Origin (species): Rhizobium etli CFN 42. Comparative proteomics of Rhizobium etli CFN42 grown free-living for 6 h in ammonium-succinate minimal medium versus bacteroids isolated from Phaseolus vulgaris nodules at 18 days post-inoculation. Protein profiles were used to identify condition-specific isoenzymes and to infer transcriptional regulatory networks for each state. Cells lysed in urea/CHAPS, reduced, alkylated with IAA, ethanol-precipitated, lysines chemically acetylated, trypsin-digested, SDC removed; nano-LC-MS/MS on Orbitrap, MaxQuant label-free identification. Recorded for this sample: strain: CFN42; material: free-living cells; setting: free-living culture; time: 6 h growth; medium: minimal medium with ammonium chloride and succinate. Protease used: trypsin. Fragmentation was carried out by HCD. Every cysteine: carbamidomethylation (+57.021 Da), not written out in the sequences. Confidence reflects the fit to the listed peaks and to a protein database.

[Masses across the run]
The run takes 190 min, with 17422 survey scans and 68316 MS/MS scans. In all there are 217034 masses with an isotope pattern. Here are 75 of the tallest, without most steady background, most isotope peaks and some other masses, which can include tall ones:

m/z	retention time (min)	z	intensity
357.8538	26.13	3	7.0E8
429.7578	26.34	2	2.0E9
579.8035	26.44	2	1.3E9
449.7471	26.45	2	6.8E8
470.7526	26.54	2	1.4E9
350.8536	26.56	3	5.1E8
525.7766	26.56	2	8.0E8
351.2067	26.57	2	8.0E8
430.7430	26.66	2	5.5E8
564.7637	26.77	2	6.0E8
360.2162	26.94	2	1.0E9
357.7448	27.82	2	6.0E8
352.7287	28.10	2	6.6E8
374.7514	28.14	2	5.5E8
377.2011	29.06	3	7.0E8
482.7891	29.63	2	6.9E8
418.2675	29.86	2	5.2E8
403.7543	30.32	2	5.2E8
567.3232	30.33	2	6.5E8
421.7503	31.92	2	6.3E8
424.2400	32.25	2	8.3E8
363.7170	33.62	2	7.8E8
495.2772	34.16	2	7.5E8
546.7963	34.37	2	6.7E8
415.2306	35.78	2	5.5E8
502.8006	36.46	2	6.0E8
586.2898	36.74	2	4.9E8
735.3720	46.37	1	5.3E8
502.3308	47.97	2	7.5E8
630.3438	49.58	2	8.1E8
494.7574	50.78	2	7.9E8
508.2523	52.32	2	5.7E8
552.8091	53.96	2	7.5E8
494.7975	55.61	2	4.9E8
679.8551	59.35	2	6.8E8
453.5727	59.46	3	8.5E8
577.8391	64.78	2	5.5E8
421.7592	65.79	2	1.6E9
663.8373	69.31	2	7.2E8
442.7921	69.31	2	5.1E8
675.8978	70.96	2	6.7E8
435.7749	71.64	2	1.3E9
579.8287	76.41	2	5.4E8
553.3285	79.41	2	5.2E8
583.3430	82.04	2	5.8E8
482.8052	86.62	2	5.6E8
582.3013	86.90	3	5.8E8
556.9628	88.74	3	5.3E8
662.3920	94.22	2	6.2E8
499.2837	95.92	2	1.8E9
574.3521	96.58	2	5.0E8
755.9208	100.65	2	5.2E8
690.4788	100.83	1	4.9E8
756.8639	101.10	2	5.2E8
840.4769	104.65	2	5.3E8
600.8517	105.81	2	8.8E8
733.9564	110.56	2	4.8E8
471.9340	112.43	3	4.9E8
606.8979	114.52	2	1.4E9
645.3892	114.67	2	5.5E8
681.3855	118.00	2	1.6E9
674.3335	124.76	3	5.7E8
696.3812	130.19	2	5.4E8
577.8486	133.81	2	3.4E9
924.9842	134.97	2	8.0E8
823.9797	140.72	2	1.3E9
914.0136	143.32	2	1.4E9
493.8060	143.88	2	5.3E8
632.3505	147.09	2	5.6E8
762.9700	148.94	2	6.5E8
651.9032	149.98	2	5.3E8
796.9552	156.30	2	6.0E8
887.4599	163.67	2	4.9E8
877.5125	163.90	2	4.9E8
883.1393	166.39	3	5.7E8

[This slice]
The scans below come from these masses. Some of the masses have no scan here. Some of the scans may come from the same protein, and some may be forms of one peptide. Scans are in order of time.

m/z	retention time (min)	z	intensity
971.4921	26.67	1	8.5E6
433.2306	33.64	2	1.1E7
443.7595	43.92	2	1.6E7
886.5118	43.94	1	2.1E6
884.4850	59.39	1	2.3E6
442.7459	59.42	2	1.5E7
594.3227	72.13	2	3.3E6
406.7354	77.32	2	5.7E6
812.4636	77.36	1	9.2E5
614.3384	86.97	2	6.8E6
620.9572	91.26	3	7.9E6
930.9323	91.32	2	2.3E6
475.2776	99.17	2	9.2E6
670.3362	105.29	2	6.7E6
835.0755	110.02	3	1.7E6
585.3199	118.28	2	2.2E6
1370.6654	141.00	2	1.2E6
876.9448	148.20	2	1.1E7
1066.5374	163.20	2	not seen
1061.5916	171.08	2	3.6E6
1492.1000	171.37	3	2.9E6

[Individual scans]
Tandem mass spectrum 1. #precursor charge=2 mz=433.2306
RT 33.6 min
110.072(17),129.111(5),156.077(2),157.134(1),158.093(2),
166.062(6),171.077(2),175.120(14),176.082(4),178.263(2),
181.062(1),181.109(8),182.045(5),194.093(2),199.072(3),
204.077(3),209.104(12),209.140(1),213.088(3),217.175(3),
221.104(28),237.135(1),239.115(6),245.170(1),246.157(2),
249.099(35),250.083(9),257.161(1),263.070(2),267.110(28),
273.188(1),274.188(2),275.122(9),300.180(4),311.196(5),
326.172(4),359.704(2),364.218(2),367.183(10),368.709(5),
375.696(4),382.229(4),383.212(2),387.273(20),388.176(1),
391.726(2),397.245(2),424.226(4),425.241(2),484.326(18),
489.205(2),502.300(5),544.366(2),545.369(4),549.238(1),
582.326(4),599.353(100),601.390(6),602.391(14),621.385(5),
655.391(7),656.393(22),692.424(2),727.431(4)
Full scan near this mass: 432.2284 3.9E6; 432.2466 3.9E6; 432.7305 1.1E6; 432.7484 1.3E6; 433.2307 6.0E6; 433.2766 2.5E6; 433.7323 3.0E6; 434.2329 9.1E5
Peak labels: 175.120 -> y1 | 274.188 -> y2 | 387.273 -> y3 | 502.300 -> y4 | 599.353 -> y5 | 300.180 -> y5^2 | 368.709 -> y6^2 | 267.110 -> b2 | 158.093 -> y1-17 | 257.161 -> y2-17 | 582.326 -> y5-17 | 359.704 -> y6-18^2 | 249.099 -> b2-18 | 239.115 -> a2 | 424.226 -> prec-18^2 | 213.088 -> int(PD) | 326.172 -> int(PDL) | 425.241 -> int(PDLV) | 110.072 -> imm H
Potential peptides:
1. EHPDLVR (confidence 99%)
Protein: ABC transporter involved in Fe-S cluster assembly, permease protein (sufB, Q2K803)

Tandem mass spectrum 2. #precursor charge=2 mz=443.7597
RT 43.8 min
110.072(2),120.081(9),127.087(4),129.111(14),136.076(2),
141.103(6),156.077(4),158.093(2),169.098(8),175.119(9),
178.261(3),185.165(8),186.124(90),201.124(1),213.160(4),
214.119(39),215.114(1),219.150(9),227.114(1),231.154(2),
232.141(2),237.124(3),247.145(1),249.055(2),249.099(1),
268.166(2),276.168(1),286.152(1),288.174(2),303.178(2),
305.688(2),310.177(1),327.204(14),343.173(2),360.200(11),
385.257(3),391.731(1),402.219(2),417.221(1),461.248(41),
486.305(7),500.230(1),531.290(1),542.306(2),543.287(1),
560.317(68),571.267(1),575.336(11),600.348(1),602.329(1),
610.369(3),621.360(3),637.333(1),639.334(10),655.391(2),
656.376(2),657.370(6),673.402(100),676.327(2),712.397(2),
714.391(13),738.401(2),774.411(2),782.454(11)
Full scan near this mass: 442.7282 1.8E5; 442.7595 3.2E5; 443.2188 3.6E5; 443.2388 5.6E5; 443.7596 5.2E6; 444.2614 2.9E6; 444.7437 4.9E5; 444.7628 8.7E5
Peak labels: 175.119 -> y1 | 232.141 -> y2 | 303.178 -> y3 | 360.200 -> y4 | 461.248 -> y5 | 560.317 -> y6 | 673.402 -> y7 | 214.119 -> b2 | 327.204 -> b3 | 712.397 -> b8 | 158.093 -> y1-17 | 215.114 -> y2-17 | 286.152 -> y3-17 | 343.173 -> y4-17 | 542.306 -> y6-18 | 543.287 -> y6-17 | 655.391 -> y7-18 | 656.376 -> y7-17 | 310.177 -> b3-17 | 186.124 -> a2 | 185.165 -> int(VI-28) | 201.124 -> int(VT) | 213.160 -> int(VI)
Potential peptides:
1. NVIVTGAGR (confidence 99%)
Protein: Oxidoreductase protein (RHE_CH03862, Q2K3H8)

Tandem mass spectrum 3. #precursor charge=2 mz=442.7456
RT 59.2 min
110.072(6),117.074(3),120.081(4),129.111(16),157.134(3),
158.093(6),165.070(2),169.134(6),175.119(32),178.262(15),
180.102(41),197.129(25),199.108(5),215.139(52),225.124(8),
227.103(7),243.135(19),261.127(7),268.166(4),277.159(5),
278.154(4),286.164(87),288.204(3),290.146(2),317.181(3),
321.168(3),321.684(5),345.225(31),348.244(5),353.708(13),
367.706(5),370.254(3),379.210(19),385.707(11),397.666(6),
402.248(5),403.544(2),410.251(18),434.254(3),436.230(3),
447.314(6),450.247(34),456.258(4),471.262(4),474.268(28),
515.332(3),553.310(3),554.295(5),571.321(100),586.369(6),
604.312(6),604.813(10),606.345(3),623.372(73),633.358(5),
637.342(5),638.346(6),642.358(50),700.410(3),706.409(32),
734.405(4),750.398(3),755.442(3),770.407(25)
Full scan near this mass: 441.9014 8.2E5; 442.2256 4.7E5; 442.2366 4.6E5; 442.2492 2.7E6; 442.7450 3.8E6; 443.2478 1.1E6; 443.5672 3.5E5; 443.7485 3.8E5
Peak labels: 175.119 -> y1 | 288.204 -> y2 | 345.225 -> y3 | 474.268 -> y4 | 571.321 -> y5 | 286.164 -> y5^2 | 642.358 -> y6 | 321.684 -> y6^2 | 755.442 -> y7 | 243.135 -> b2 | 158.093 -> y1-17 | 456.258 -> y4-18 | 553.310 -> y5-18 | 554.295 -> y5-17 | 277.159 -> y5-18^2 | 225.124 -> b2-18 | 215.139 -> a2 | 199.108 -> int(PE-28) | 227.103 -> int(PE)
Potential peptides:
1. ELAPEGIR (confidence 99%)
Protein: Oxidoreductase protein (RHE_CH03862, Q2K3H8)

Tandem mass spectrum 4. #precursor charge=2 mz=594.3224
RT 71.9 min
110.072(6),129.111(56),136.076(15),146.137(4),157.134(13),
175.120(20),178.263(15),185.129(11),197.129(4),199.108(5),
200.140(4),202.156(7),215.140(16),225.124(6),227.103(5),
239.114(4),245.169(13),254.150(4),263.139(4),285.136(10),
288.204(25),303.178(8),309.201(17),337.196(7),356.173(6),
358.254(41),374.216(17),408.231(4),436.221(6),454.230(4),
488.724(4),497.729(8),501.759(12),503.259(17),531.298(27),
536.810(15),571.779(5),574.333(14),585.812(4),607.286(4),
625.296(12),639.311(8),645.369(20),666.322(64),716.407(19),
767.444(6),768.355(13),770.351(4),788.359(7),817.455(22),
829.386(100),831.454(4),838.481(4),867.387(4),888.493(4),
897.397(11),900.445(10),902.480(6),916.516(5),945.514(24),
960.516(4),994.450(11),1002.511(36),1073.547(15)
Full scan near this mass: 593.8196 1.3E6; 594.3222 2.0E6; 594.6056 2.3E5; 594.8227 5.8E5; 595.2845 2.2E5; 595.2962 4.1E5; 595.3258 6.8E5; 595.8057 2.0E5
Peak labels: 175.120 -> y1 | 574.333 -> y5 | 645.369 -> y6 | 716.407 -> y7 | 817.455 -> y8 | 888.493 -> y9 | 945.514 -> y10 | 225.124 -> b2-18 | 454.230 -> b5-18 | 215.140 -> a2 | 585.812 -> prec-17^2
Potential peptides:
1. ELGATAASVVNR (confidence 99%)
Protein: Hypothetical conserved protein (RHE_PE00223, Q2K0L5)
Probable second peptide in the scan: HTISGEYPEETESFR (3+), giving 239.114 -> b2 | 625.296 -> b6 | 639.311 -> y5 | 768.355 -> y6 | 788.359 -> b7 | 897.397 -> y7 | 994.450 -> y8

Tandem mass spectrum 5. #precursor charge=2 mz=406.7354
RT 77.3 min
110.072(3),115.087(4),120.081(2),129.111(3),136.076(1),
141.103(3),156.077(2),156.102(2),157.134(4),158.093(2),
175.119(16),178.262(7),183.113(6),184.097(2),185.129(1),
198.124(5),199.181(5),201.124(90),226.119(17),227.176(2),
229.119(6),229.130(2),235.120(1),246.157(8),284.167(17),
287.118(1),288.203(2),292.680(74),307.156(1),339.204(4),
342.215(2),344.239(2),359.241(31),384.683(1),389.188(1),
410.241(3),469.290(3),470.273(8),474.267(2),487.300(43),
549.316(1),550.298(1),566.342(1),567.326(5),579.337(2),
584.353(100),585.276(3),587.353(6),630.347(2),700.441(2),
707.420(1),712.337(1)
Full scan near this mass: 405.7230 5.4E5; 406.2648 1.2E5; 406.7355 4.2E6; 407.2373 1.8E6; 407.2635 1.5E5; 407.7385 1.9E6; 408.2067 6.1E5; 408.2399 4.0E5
Peak labels: 175.119 -> y1 | 246.157 -> y2 | 359.241 -> y3 | 487.300 -> y4 | 584.353 -> y5 | 292.680 -> y5^2 | 229.119 -> b2 | 158.093 -> y1-17 | 229.130 -> y2-17 | 342.215 -> y3-17 | 469.290 -> y4-18 | 470.273 -> y4-17 | 567.326 -> y5-17 | 284.167 -> y5-17^2 | 201.124 -> a2 | 157.134 -> int(LA-28) | 185.129 -> int(LA) | 198.124 -> int(PQ-28) | 226.119 -> int(PQ) | 339.204 -> int(LPQ) | 410.241 -> int(PQLA)
Potential peptides:
1. DLPQLAR (confidence 90%)
Protein: 1-deoxy-D-xylulose-5-phosphate synthase (dxs, Q2KBR2)

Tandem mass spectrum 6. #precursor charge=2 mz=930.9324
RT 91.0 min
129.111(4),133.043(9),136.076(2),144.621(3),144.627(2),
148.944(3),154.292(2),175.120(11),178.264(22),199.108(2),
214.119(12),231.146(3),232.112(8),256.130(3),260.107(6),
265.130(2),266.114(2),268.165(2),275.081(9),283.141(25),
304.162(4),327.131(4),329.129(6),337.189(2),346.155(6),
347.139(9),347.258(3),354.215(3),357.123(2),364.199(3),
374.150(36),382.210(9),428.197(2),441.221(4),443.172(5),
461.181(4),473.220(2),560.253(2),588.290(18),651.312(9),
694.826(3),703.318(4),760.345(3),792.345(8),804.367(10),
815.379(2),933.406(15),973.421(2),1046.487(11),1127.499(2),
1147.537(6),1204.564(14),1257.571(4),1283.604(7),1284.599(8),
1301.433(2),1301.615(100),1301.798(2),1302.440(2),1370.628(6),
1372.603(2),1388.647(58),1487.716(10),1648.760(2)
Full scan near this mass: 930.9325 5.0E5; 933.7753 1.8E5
Peak labels: 175.120 -> y1 | 304.162 -> y2 | 441.221 -> y3 | 588.290 -> y4 | 703.318 -> y5 | 804.367 -> y6 | 933.406 -> y7 | 1046.487 -> y8 | 1147.537 -> y9 | 1204.564 -> y10 | 1301.615 -> y11 | 651.312 -> y11^2 | 1388.647 -> y12 | 694.826 -> y12^2 | 1487.716 -> y13 | 214.119 -> b2 | 374.150 -> b3 | 473.220 -> b4 | 560.253 -> b5 | 815.379 -> b8 | 1283.604 -> y11-18 | 1284.599 -> y11-17 | 1370.628 -> y12-18 | 357.123 -> b3-17 | 346.155 -> a3 | 232.112 -> int(CV-28) | 256.130 -> int(PGT) | 260.107 -> int(CV) | 275.081 -> int(NC) | 329.129 -> int(CVS-18) | 347.139 -> int(CVS) | 461.181 -> int(NCVS) | 133.043 -> imm C(cam)
Potential peptides:
1. VNCVSPGTIETDFHER (confidence 99%)
Protein: Oxidoreductase protein (RHE_CH03862, Q2K3H8)

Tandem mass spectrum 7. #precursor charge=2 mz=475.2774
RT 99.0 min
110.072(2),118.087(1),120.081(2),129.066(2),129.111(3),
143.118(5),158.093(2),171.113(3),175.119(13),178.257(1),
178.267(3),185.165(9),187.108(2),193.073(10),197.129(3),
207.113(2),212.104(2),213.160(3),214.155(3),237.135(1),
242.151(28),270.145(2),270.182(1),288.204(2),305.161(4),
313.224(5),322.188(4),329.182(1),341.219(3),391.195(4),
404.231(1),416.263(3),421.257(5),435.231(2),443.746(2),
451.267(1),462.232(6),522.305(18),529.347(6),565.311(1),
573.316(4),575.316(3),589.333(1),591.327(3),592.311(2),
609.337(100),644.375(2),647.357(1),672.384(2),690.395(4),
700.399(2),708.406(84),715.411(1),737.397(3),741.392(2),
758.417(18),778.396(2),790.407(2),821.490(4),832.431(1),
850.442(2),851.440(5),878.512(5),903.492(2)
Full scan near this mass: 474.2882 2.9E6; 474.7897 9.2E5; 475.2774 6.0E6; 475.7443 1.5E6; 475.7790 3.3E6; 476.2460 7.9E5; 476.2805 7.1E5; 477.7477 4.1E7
Peak labels: 175.119 -> y1 | 322.188 -> y2 | 421.257 -> y3 | 522.305 -> y4 | 609.337 -> y5 | 708.406 -> y6 | 821.490 -> y7 | 878.512 -> y8 | 129.066 -> b2 | 242.151 -> b3 | 341.219 -> b4 | 158.093 -> y1-17 | 305.161 -> y2-17 | 404.231 -> y3-17 | 591.327 -> y5-18 | 592.311 -> y5-17 | 690.395 -> y6-18 | 214.155 -> a3 | 313.224 -> a4 | 143.118 -> int(GI-28) | 171.113 -> int(GI) | 185.165 -> int(IV-28) | 187.108 -> int(VS) | 213.160 -> int(IV) | 270.182 -> int(GIV) | 120.081 -> imm F
Potential peptides:
1. AGIVSTVFR (confidence 99%)
Protein: 1-deoxy-D-xylulose-5-phosphate synthase (dxs, Q2KBR2)

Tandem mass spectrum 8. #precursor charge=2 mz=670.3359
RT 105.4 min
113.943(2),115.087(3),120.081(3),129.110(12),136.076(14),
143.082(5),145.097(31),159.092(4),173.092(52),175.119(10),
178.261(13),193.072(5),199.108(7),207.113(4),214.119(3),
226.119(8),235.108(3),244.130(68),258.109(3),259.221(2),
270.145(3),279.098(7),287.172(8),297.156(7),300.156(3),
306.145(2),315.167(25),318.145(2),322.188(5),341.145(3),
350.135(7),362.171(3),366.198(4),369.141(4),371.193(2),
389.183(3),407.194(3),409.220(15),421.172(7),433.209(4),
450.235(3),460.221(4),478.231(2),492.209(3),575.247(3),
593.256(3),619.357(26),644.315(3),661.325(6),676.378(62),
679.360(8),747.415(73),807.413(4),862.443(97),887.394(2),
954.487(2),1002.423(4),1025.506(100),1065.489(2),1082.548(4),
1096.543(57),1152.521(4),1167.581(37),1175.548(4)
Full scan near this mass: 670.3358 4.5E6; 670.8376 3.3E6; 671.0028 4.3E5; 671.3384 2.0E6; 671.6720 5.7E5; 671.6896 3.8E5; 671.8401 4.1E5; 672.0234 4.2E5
Peak labels: 175.119 -> y1 | 322.188 -> y2 | 409.220 -> y3 | 619.357 -> y5 | 676.378 -> y6 | 747.415 -> y7 | 862.443 -> y8 | 1025.506 -> y9 | 1096.543 -> y10 | 1167.581 -> y11 | 173.092 -> b2 | 244.130 -> b3 | 315.167 -> b4 | 478.231 -> b5 | 593.256 -> b6 | 226.119 -> b3-18 | 297.156 -> b4-18 | 460.221 -> b5-18 | 575.247 -> b6-18 | 145.097 -> a2 | 287.172 -> a4 | 450.235 -> a5 | 661.325 -> prec-18^2 | 115.087 -> int(AA-28) | 143.082 -> int(AA) | 207.113 -> int(AY-28) | 214.119 -> int(AAA) | 235.108 -> int(AY) | 279.098 -> int(YD) | 306.145 -> int(AAY) | 341.145 -> int(DAGP) | 350.135 -> int(AYD) | 421.172 -> int(AAYD) | 120.081 -> imm F | 136.076 -> imm Y
Potential peptides:
1. TAAAYDAGPISFR (confidence 99%)
Protein: 1-deoxy-D-xylulose-5-phosphate synthase (dxs, Q2KBR2)

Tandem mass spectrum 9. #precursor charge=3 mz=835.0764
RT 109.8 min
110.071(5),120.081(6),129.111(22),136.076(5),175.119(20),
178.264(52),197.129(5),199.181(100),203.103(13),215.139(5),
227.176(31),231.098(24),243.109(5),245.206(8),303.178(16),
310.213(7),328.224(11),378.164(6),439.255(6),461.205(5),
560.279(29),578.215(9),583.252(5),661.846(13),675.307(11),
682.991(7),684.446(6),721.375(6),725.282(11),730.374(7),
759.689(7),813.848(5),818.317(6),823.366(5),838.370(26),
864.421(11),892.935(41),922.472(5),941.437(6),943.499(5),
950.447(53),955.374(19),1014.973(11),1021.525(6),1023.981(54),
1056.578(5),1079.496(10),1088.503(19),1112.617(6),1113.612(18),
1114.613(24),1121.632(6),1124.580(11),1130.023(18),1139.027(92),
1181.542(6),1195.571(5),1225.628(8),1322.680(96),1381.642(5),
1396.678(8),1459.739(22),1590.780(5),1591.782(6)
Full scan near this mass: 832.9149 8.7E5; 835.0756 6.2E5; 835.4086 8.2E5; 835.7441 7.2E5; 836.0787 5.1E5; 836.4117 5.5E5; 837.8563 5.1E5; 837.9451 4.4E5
Peak labels: -
Potential peptides: no confident match

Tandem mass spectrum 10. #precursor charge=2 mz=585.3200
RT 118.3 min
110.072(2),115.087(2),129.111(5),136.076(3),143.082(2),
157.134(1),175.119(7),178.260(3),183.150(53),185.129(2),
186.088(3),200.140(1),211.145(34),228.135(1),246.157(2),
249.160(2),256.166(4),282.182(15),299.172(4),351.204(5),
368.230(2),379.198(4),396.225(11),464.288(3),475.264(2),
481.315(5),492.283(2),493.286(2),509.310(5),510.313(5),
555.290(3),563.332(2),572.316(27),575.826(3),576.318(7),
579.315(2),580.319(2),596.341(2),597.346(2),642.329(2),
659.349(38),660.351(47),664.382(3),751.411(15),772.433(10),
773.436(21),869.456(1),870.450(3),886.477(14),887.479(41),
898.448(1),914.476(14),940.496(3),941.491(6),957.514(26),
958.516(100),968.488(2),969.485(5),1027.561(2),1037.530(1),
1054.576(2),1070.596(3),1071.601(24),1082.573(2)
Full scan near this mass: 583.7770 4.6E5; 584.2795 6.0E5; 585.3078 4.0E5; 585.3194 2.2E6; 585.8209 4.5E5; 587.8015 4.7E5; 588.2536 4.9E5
Peak labels: 175.119 -> y1 | 563.332 -> y4 | 664.382 -> y5 | 751.411 -> y6 | 914.476 -> y7 | 1027.561 -> y8 | 143.082 -> b2 | 256.166 -> b3 | 115.087 -> a2 | 576.318 -> prec-18^2 | 136.076 -> imm Y
Potential peptides:
1. AALYSTFLQR (confidence 85%)
2. something else (confidence 15%)
Protein: 1-deoxy-D-xylulose-5-phosphate synthase (dxs, Q2KBR2)

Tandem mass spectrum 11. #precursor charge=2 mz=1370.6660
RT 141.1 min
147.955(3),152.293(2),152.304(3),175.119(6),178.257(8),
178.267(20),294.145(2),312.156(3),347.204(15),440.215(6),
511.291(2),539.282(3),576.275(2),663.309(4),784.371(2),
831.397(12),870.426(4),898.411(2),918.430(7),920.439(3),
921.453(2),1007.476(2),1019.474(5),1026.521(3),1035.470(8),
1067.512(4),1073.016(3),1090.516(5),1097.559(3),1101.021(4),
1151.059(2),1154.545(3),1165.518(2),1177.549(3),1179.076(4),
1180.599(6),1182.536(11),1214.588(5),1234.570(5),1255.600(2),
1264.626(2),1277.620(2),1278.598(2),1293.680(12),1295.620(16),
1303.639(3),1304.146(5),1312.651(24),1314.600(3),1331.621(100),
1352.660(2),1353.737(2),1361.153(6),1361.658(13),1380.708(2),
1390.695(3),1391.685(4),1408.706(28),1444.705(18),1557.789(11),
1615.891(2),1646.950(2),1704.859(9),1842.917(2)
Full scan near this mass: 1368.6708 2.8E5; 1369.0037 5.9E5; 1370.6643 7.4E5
Peak labels: 175.119 -> y1 | 347.204 -> y3 | 576.275 -> y6 | 663.309 -> y7 | 831.397 -> y9 | 918.430 -> y10 | 1019.474 -> y11 | 1090.516 -> y12 | 1177.549 -> y13 | 1234.570 -> y14 | 1331.621 -> y15 | 1444.705 -> y16 | 1557.789 -> y17 | 1704.859 -> y18 | 921.453 -> y19^2 | 1101.021 -> y23^2 | 1179.076 -> y25^2 | 1214.588 -> y26^2 | 1312.651 -> y28^2 | 312.156 -> b3 | 440.215 -> b5 | 539.282 -> b6 | 784.371 -> b9 | 898.411 -> b10 | 1035.470 -> b11 | 1182.536 -> b12 | 1295.620 -> b13 | 1408.706 -> b14 | 1314.600 -> y15-17 | 1255.600 -> y27-17^2 | 1303.639 -> y28-18^2 | 1304.146 -> y28-17^2 | 294.145 -> b3-18 | 1165.518 -> b12-17 | 1277.620 -> b13-18 | 1278.598 -> b13-17 | 1390.695 -> b14-18 | 1391.685 -> b14-17 | 511.291 -> a6 | 1007.476 -> a11 | 1154.545 -> a12 | 1380.708 -> a14 | 1361.153 -> prec-18^2 | 1361.658 -> prec-17^2
Potential peptides:
1. DPVAGVGGMNHFLLPGSATSPASGGDATR selected as M+1 (confidence 99%)
Protein: Probable chemoreceptor glutamine deamidase CheD (cheD, Q2KCH6)

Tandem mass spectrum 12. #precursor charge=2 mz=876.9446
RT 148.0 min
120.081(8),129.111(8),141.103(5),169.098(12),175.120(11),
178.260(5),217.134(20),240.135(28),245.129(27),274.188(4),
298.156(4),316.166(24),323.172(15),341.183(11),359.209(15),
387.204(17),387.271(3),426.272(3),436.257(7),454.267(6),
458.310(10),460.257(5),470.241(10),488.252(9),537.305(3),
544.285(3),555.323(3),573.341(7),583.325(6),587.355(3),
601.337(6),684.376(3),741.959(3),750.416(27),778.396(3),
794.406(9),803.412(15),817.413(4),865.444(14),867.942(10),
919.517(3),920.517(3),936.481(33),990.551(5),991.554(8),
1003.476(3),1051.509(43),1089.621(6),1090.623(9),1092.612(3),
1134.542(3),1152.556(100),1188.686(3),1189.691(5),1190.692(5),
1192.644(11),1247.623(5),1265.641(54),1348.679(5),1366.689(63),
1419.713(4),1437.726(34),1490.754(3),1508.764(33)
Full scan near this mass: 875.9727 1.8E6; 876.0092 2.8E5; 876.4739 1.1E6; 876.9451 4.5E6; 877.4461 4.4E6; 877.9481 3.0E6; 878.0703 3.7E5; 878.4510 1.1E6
Peak labels: 175.120 -> y1 | 274.188 -> y2 | 387.271 -> y3 | 458.310 -> y4 | 587.355 -> y5 | 750.416 -> y6 | 865.444 -> y7 | 936.481 -> y8 | 1051.509 -> y9 | 1152.556 -> y10 | 1265.641 -> y11 | 1366.689 -> y12 | 1437.726 -> y13 | 1508.764 -> y14 | 803.412 -> y15^2 | 245.129 -> b2 | 316.166 -> b3 | 387.204 -> b4 | 488.252 -> b5 | 601.337 -> b6 | 817.413 -> b8 | 1003.476 -> b10 | 1134.542 -> y10-18 | 1247.623 -> y11-18 | 1348.679 -> y12-18 | 1419.713 -> y13-18 | 1490.754 -> y14-18 | 794.406 -> y15-18^2 | 298.156 -> b3-18 | 470.241 -> b5-18 | 583.325 -> b6-18 | 684.376 -> b7-18 | 217.134 -> a2 | 359.209 -> a4 | 460.257 -> a5 | 573.341 -> a6 | 867.942 -> prec-18^2 | 141.103 -> int(PA-28) | 169.098 -> int(PA) | 240.135 -> int(PAA) | 341.183 -> int(PAAT) | 454.267 -> int(PAATL) | 120.081 -> imm F
Potential peptides:
1. FPAATLTDADYEAIVR (confidence 99%)
Protein: Oxidoreductase protein (RHE_CH03862, Q2K3H8)

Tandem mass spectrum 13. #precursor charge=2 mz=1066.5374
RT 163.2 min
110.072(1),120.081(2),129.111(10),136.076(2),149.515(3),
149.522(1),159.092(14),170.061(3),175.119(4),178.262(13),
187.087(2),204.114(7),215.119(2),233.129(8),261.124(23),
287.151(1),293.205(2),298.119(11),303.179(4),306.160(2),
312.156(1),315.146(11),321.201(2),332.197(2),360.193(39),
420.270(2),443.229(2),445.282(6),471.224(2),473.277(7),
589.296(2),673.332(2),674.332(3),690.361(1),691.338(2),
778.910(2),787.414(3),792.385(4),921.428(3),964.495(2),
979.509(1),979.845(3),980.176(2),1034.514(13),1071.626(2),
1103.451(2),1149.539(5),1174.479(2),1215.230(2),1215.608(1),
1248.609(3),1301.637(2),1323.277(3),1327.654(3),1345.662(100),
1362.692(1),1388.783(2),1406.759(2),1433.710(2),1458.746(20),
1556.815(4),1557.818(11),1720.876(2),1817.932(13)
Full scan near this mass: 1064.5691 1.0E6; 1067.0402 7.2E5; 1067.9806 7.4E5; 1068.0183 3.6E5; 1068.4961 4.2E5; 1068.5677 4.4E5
Peak labels: 175.119 -> y1 | 303.179 -> y2 | 691.338 -> y6 | 792.385 -> y7 | 921.428 -> y8 | 1034.514 -> y9 | 1149.539 -> y10 | 1248.609 -> y11 | 1345.662 -> y12 | 673.332 -> y12^2 | 1458.746 -> y13 | 1557.818 -> y14 | 1720.876 -> y15 | 1817.932 -> y16 | 315.146 -> b2 | 674.332 -> b5 | 787.414 -> b6 | 1327.654 -> y12-18 | 964.495 -> y17-18^2 | 298.119 -> b2-17 | 287.151 -> a2 | 233.129 -> int(PY-28) | 261.124 -> int(PY) | 312.156 -> int(PVD) | 360.193 -> int(PYV) | 473.277 -> int(PYVI) | 136.076 -> imm Y | 159.092 -> imm W
Potential peptides:
1. WQPYVIPVDLETATSEQR (confidence 99%)
Protein: Hypothetical conserved protein (RHE_PE00223, Q2K0L5)

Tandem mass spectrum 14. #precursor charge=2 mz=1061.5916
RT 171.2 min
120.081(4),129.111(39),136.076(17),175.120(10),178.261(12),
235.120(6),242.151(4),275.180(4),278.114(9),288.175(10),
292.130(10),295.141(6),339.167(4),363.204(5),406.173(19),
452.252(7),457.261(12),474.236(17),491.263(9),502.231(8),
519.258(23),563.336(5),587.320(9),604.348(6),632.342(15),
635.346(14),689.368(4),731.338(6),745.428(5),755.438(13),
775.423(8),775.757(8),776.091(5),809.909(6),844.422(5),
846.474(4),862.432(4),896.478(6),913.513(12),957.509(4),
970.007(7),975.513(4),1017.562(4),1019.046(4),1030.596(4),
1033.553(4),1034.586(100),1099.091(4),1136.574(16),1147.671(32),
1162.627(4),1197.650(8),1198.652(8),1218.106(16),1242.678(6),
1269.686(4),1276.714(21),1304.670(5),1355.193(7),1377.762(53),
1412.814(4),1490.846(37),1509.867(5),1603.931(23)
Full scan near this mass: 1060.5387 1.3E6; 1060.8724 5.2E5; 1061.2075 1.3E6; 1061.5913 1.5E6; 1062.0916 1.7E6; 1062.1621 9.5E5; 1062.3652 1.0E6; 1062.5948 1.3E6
Peak labels: 175.120 -> y1 | 846.474 -> y8 | 1030.596 -> y10 | 1412.814 -> y14 | 1509.867 -> y15 | 755.438 -> y15^2 | 1276.714 -> b13 | 563.336 -> y11-18^2 | 896.478 -> y18-17^2
Potential peptides:
1. LLSDPSPPTAILASDSLVGLR (confidence 45%)
2. something else (confidence 55%)
Protein: Probable transcriptional regulator protein, LacI family (RHE_PF00256, Q2JZ40), if the peptide is right

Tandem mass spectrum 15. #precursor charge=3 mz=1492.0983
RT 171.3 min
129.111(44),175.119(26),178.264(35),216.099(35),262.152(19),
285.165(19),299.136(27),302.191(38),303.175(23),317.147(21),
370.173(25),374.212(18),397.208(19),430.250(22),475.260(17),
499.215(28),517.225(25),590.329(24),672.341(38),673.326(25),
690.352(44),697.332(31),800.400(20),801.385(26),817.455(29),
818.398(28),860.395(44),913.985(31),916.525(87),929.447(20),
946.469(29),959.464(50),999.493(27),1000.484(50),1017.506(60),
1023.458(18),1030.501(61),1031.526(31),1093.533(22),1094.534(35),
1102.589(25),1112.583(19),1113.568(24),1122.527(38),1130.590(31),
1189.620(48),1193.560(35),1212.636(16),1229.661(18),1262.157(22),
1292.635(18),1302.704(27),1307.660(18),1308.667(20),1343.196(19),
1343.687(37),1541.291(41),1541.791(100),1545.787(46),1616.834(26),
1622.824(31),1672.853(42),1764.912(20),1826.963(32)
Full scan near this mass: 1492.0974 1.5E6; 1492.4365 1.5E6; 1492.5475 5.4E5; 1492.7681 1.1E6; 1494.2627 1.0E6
Peak labels: -
Potential peptides: unassigned

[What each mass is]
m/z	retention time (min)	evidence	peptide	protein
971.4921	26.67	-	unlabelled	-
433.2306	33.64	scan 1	EHPDLVR	sufB
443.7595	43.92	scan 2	NVIVTGAGR	Oxidoreductase protein (Q2K3H8)
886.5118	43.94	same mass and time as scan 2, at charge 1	NVIVTGAGR	Oxidoreductase protein (Q2K3H8)
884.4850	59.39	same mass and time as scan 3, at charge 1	ELAPEGIR	Oxidoreductase protein (Q2K3H8)
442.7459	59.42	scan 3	ELAPEGIR	Oxidoreductase protein (Q2K3H8)
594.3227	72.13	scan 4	ELGATAASVVNR	Hypothetical conserved protein (Q2K0L5)
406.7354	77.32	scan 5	DLPQLAR	dxs
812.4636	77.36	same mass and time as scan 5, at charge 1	DLPQLAR	dxs
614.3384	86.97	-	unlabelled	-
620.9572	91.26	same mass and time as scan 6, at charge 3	VNCVSPGTIETDFHER	Oxidoreductase protein (Q2K3H8)
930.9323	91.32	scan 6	VNCVSPGTIETDFHER	Oxidoreductase protein (Q2K3H8)
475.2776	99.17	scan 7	AGIVSTVFR	dxs
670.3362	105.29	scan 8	TAAAYDAGPISFR	dxs
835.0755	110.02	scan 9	unlabelled	-
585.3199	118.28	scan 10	AALYSTFLQR	dxs
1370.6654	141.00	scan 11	DPVAGVGGMNHFLLPGSATSPASGGDATR selected as M+1	cheD
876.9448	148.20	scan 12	FPAATLTDADYEAIVR	Oxidoreductase protein (Q2K3H8)
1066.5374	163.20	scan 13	WQPYVIPVDLETATSEQR	Hypothetical conserved protein (Q2K0L5)
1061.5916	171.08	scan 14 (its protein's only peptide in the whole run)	LLSDPSPPTAILASDSLVGLR (only a guess)	Probable transcriptional regulator protein, LacI family (Q2JZ40), if the peptide is right (rests on one peptide)
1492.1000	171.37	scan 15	unlabelled	-

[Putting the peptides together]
- Scans 2, 3, 6 and 12: 4 peptides of Oxidoreductase protein (RHE_CH03862, Q2K3H8). These scans cover residues 29-37, 120-135 and 196-219 of its 274 residues.
- Scans 4 and 13: 2 peptides of Hypothetical conserved protein (RHE_PE00223, Q2K0L5). These scans cover residues 15-32 and 81-92 of its 191 residues.
- Scans 5, 7, 8 and 10: 4 peptides of 1-deoxy-D-xylulose-5-phosphate synthase (dxs, Q2KBR2). These scans cover residues 26-32, 390-399, 464-476 and 618-626 of its 638 residues.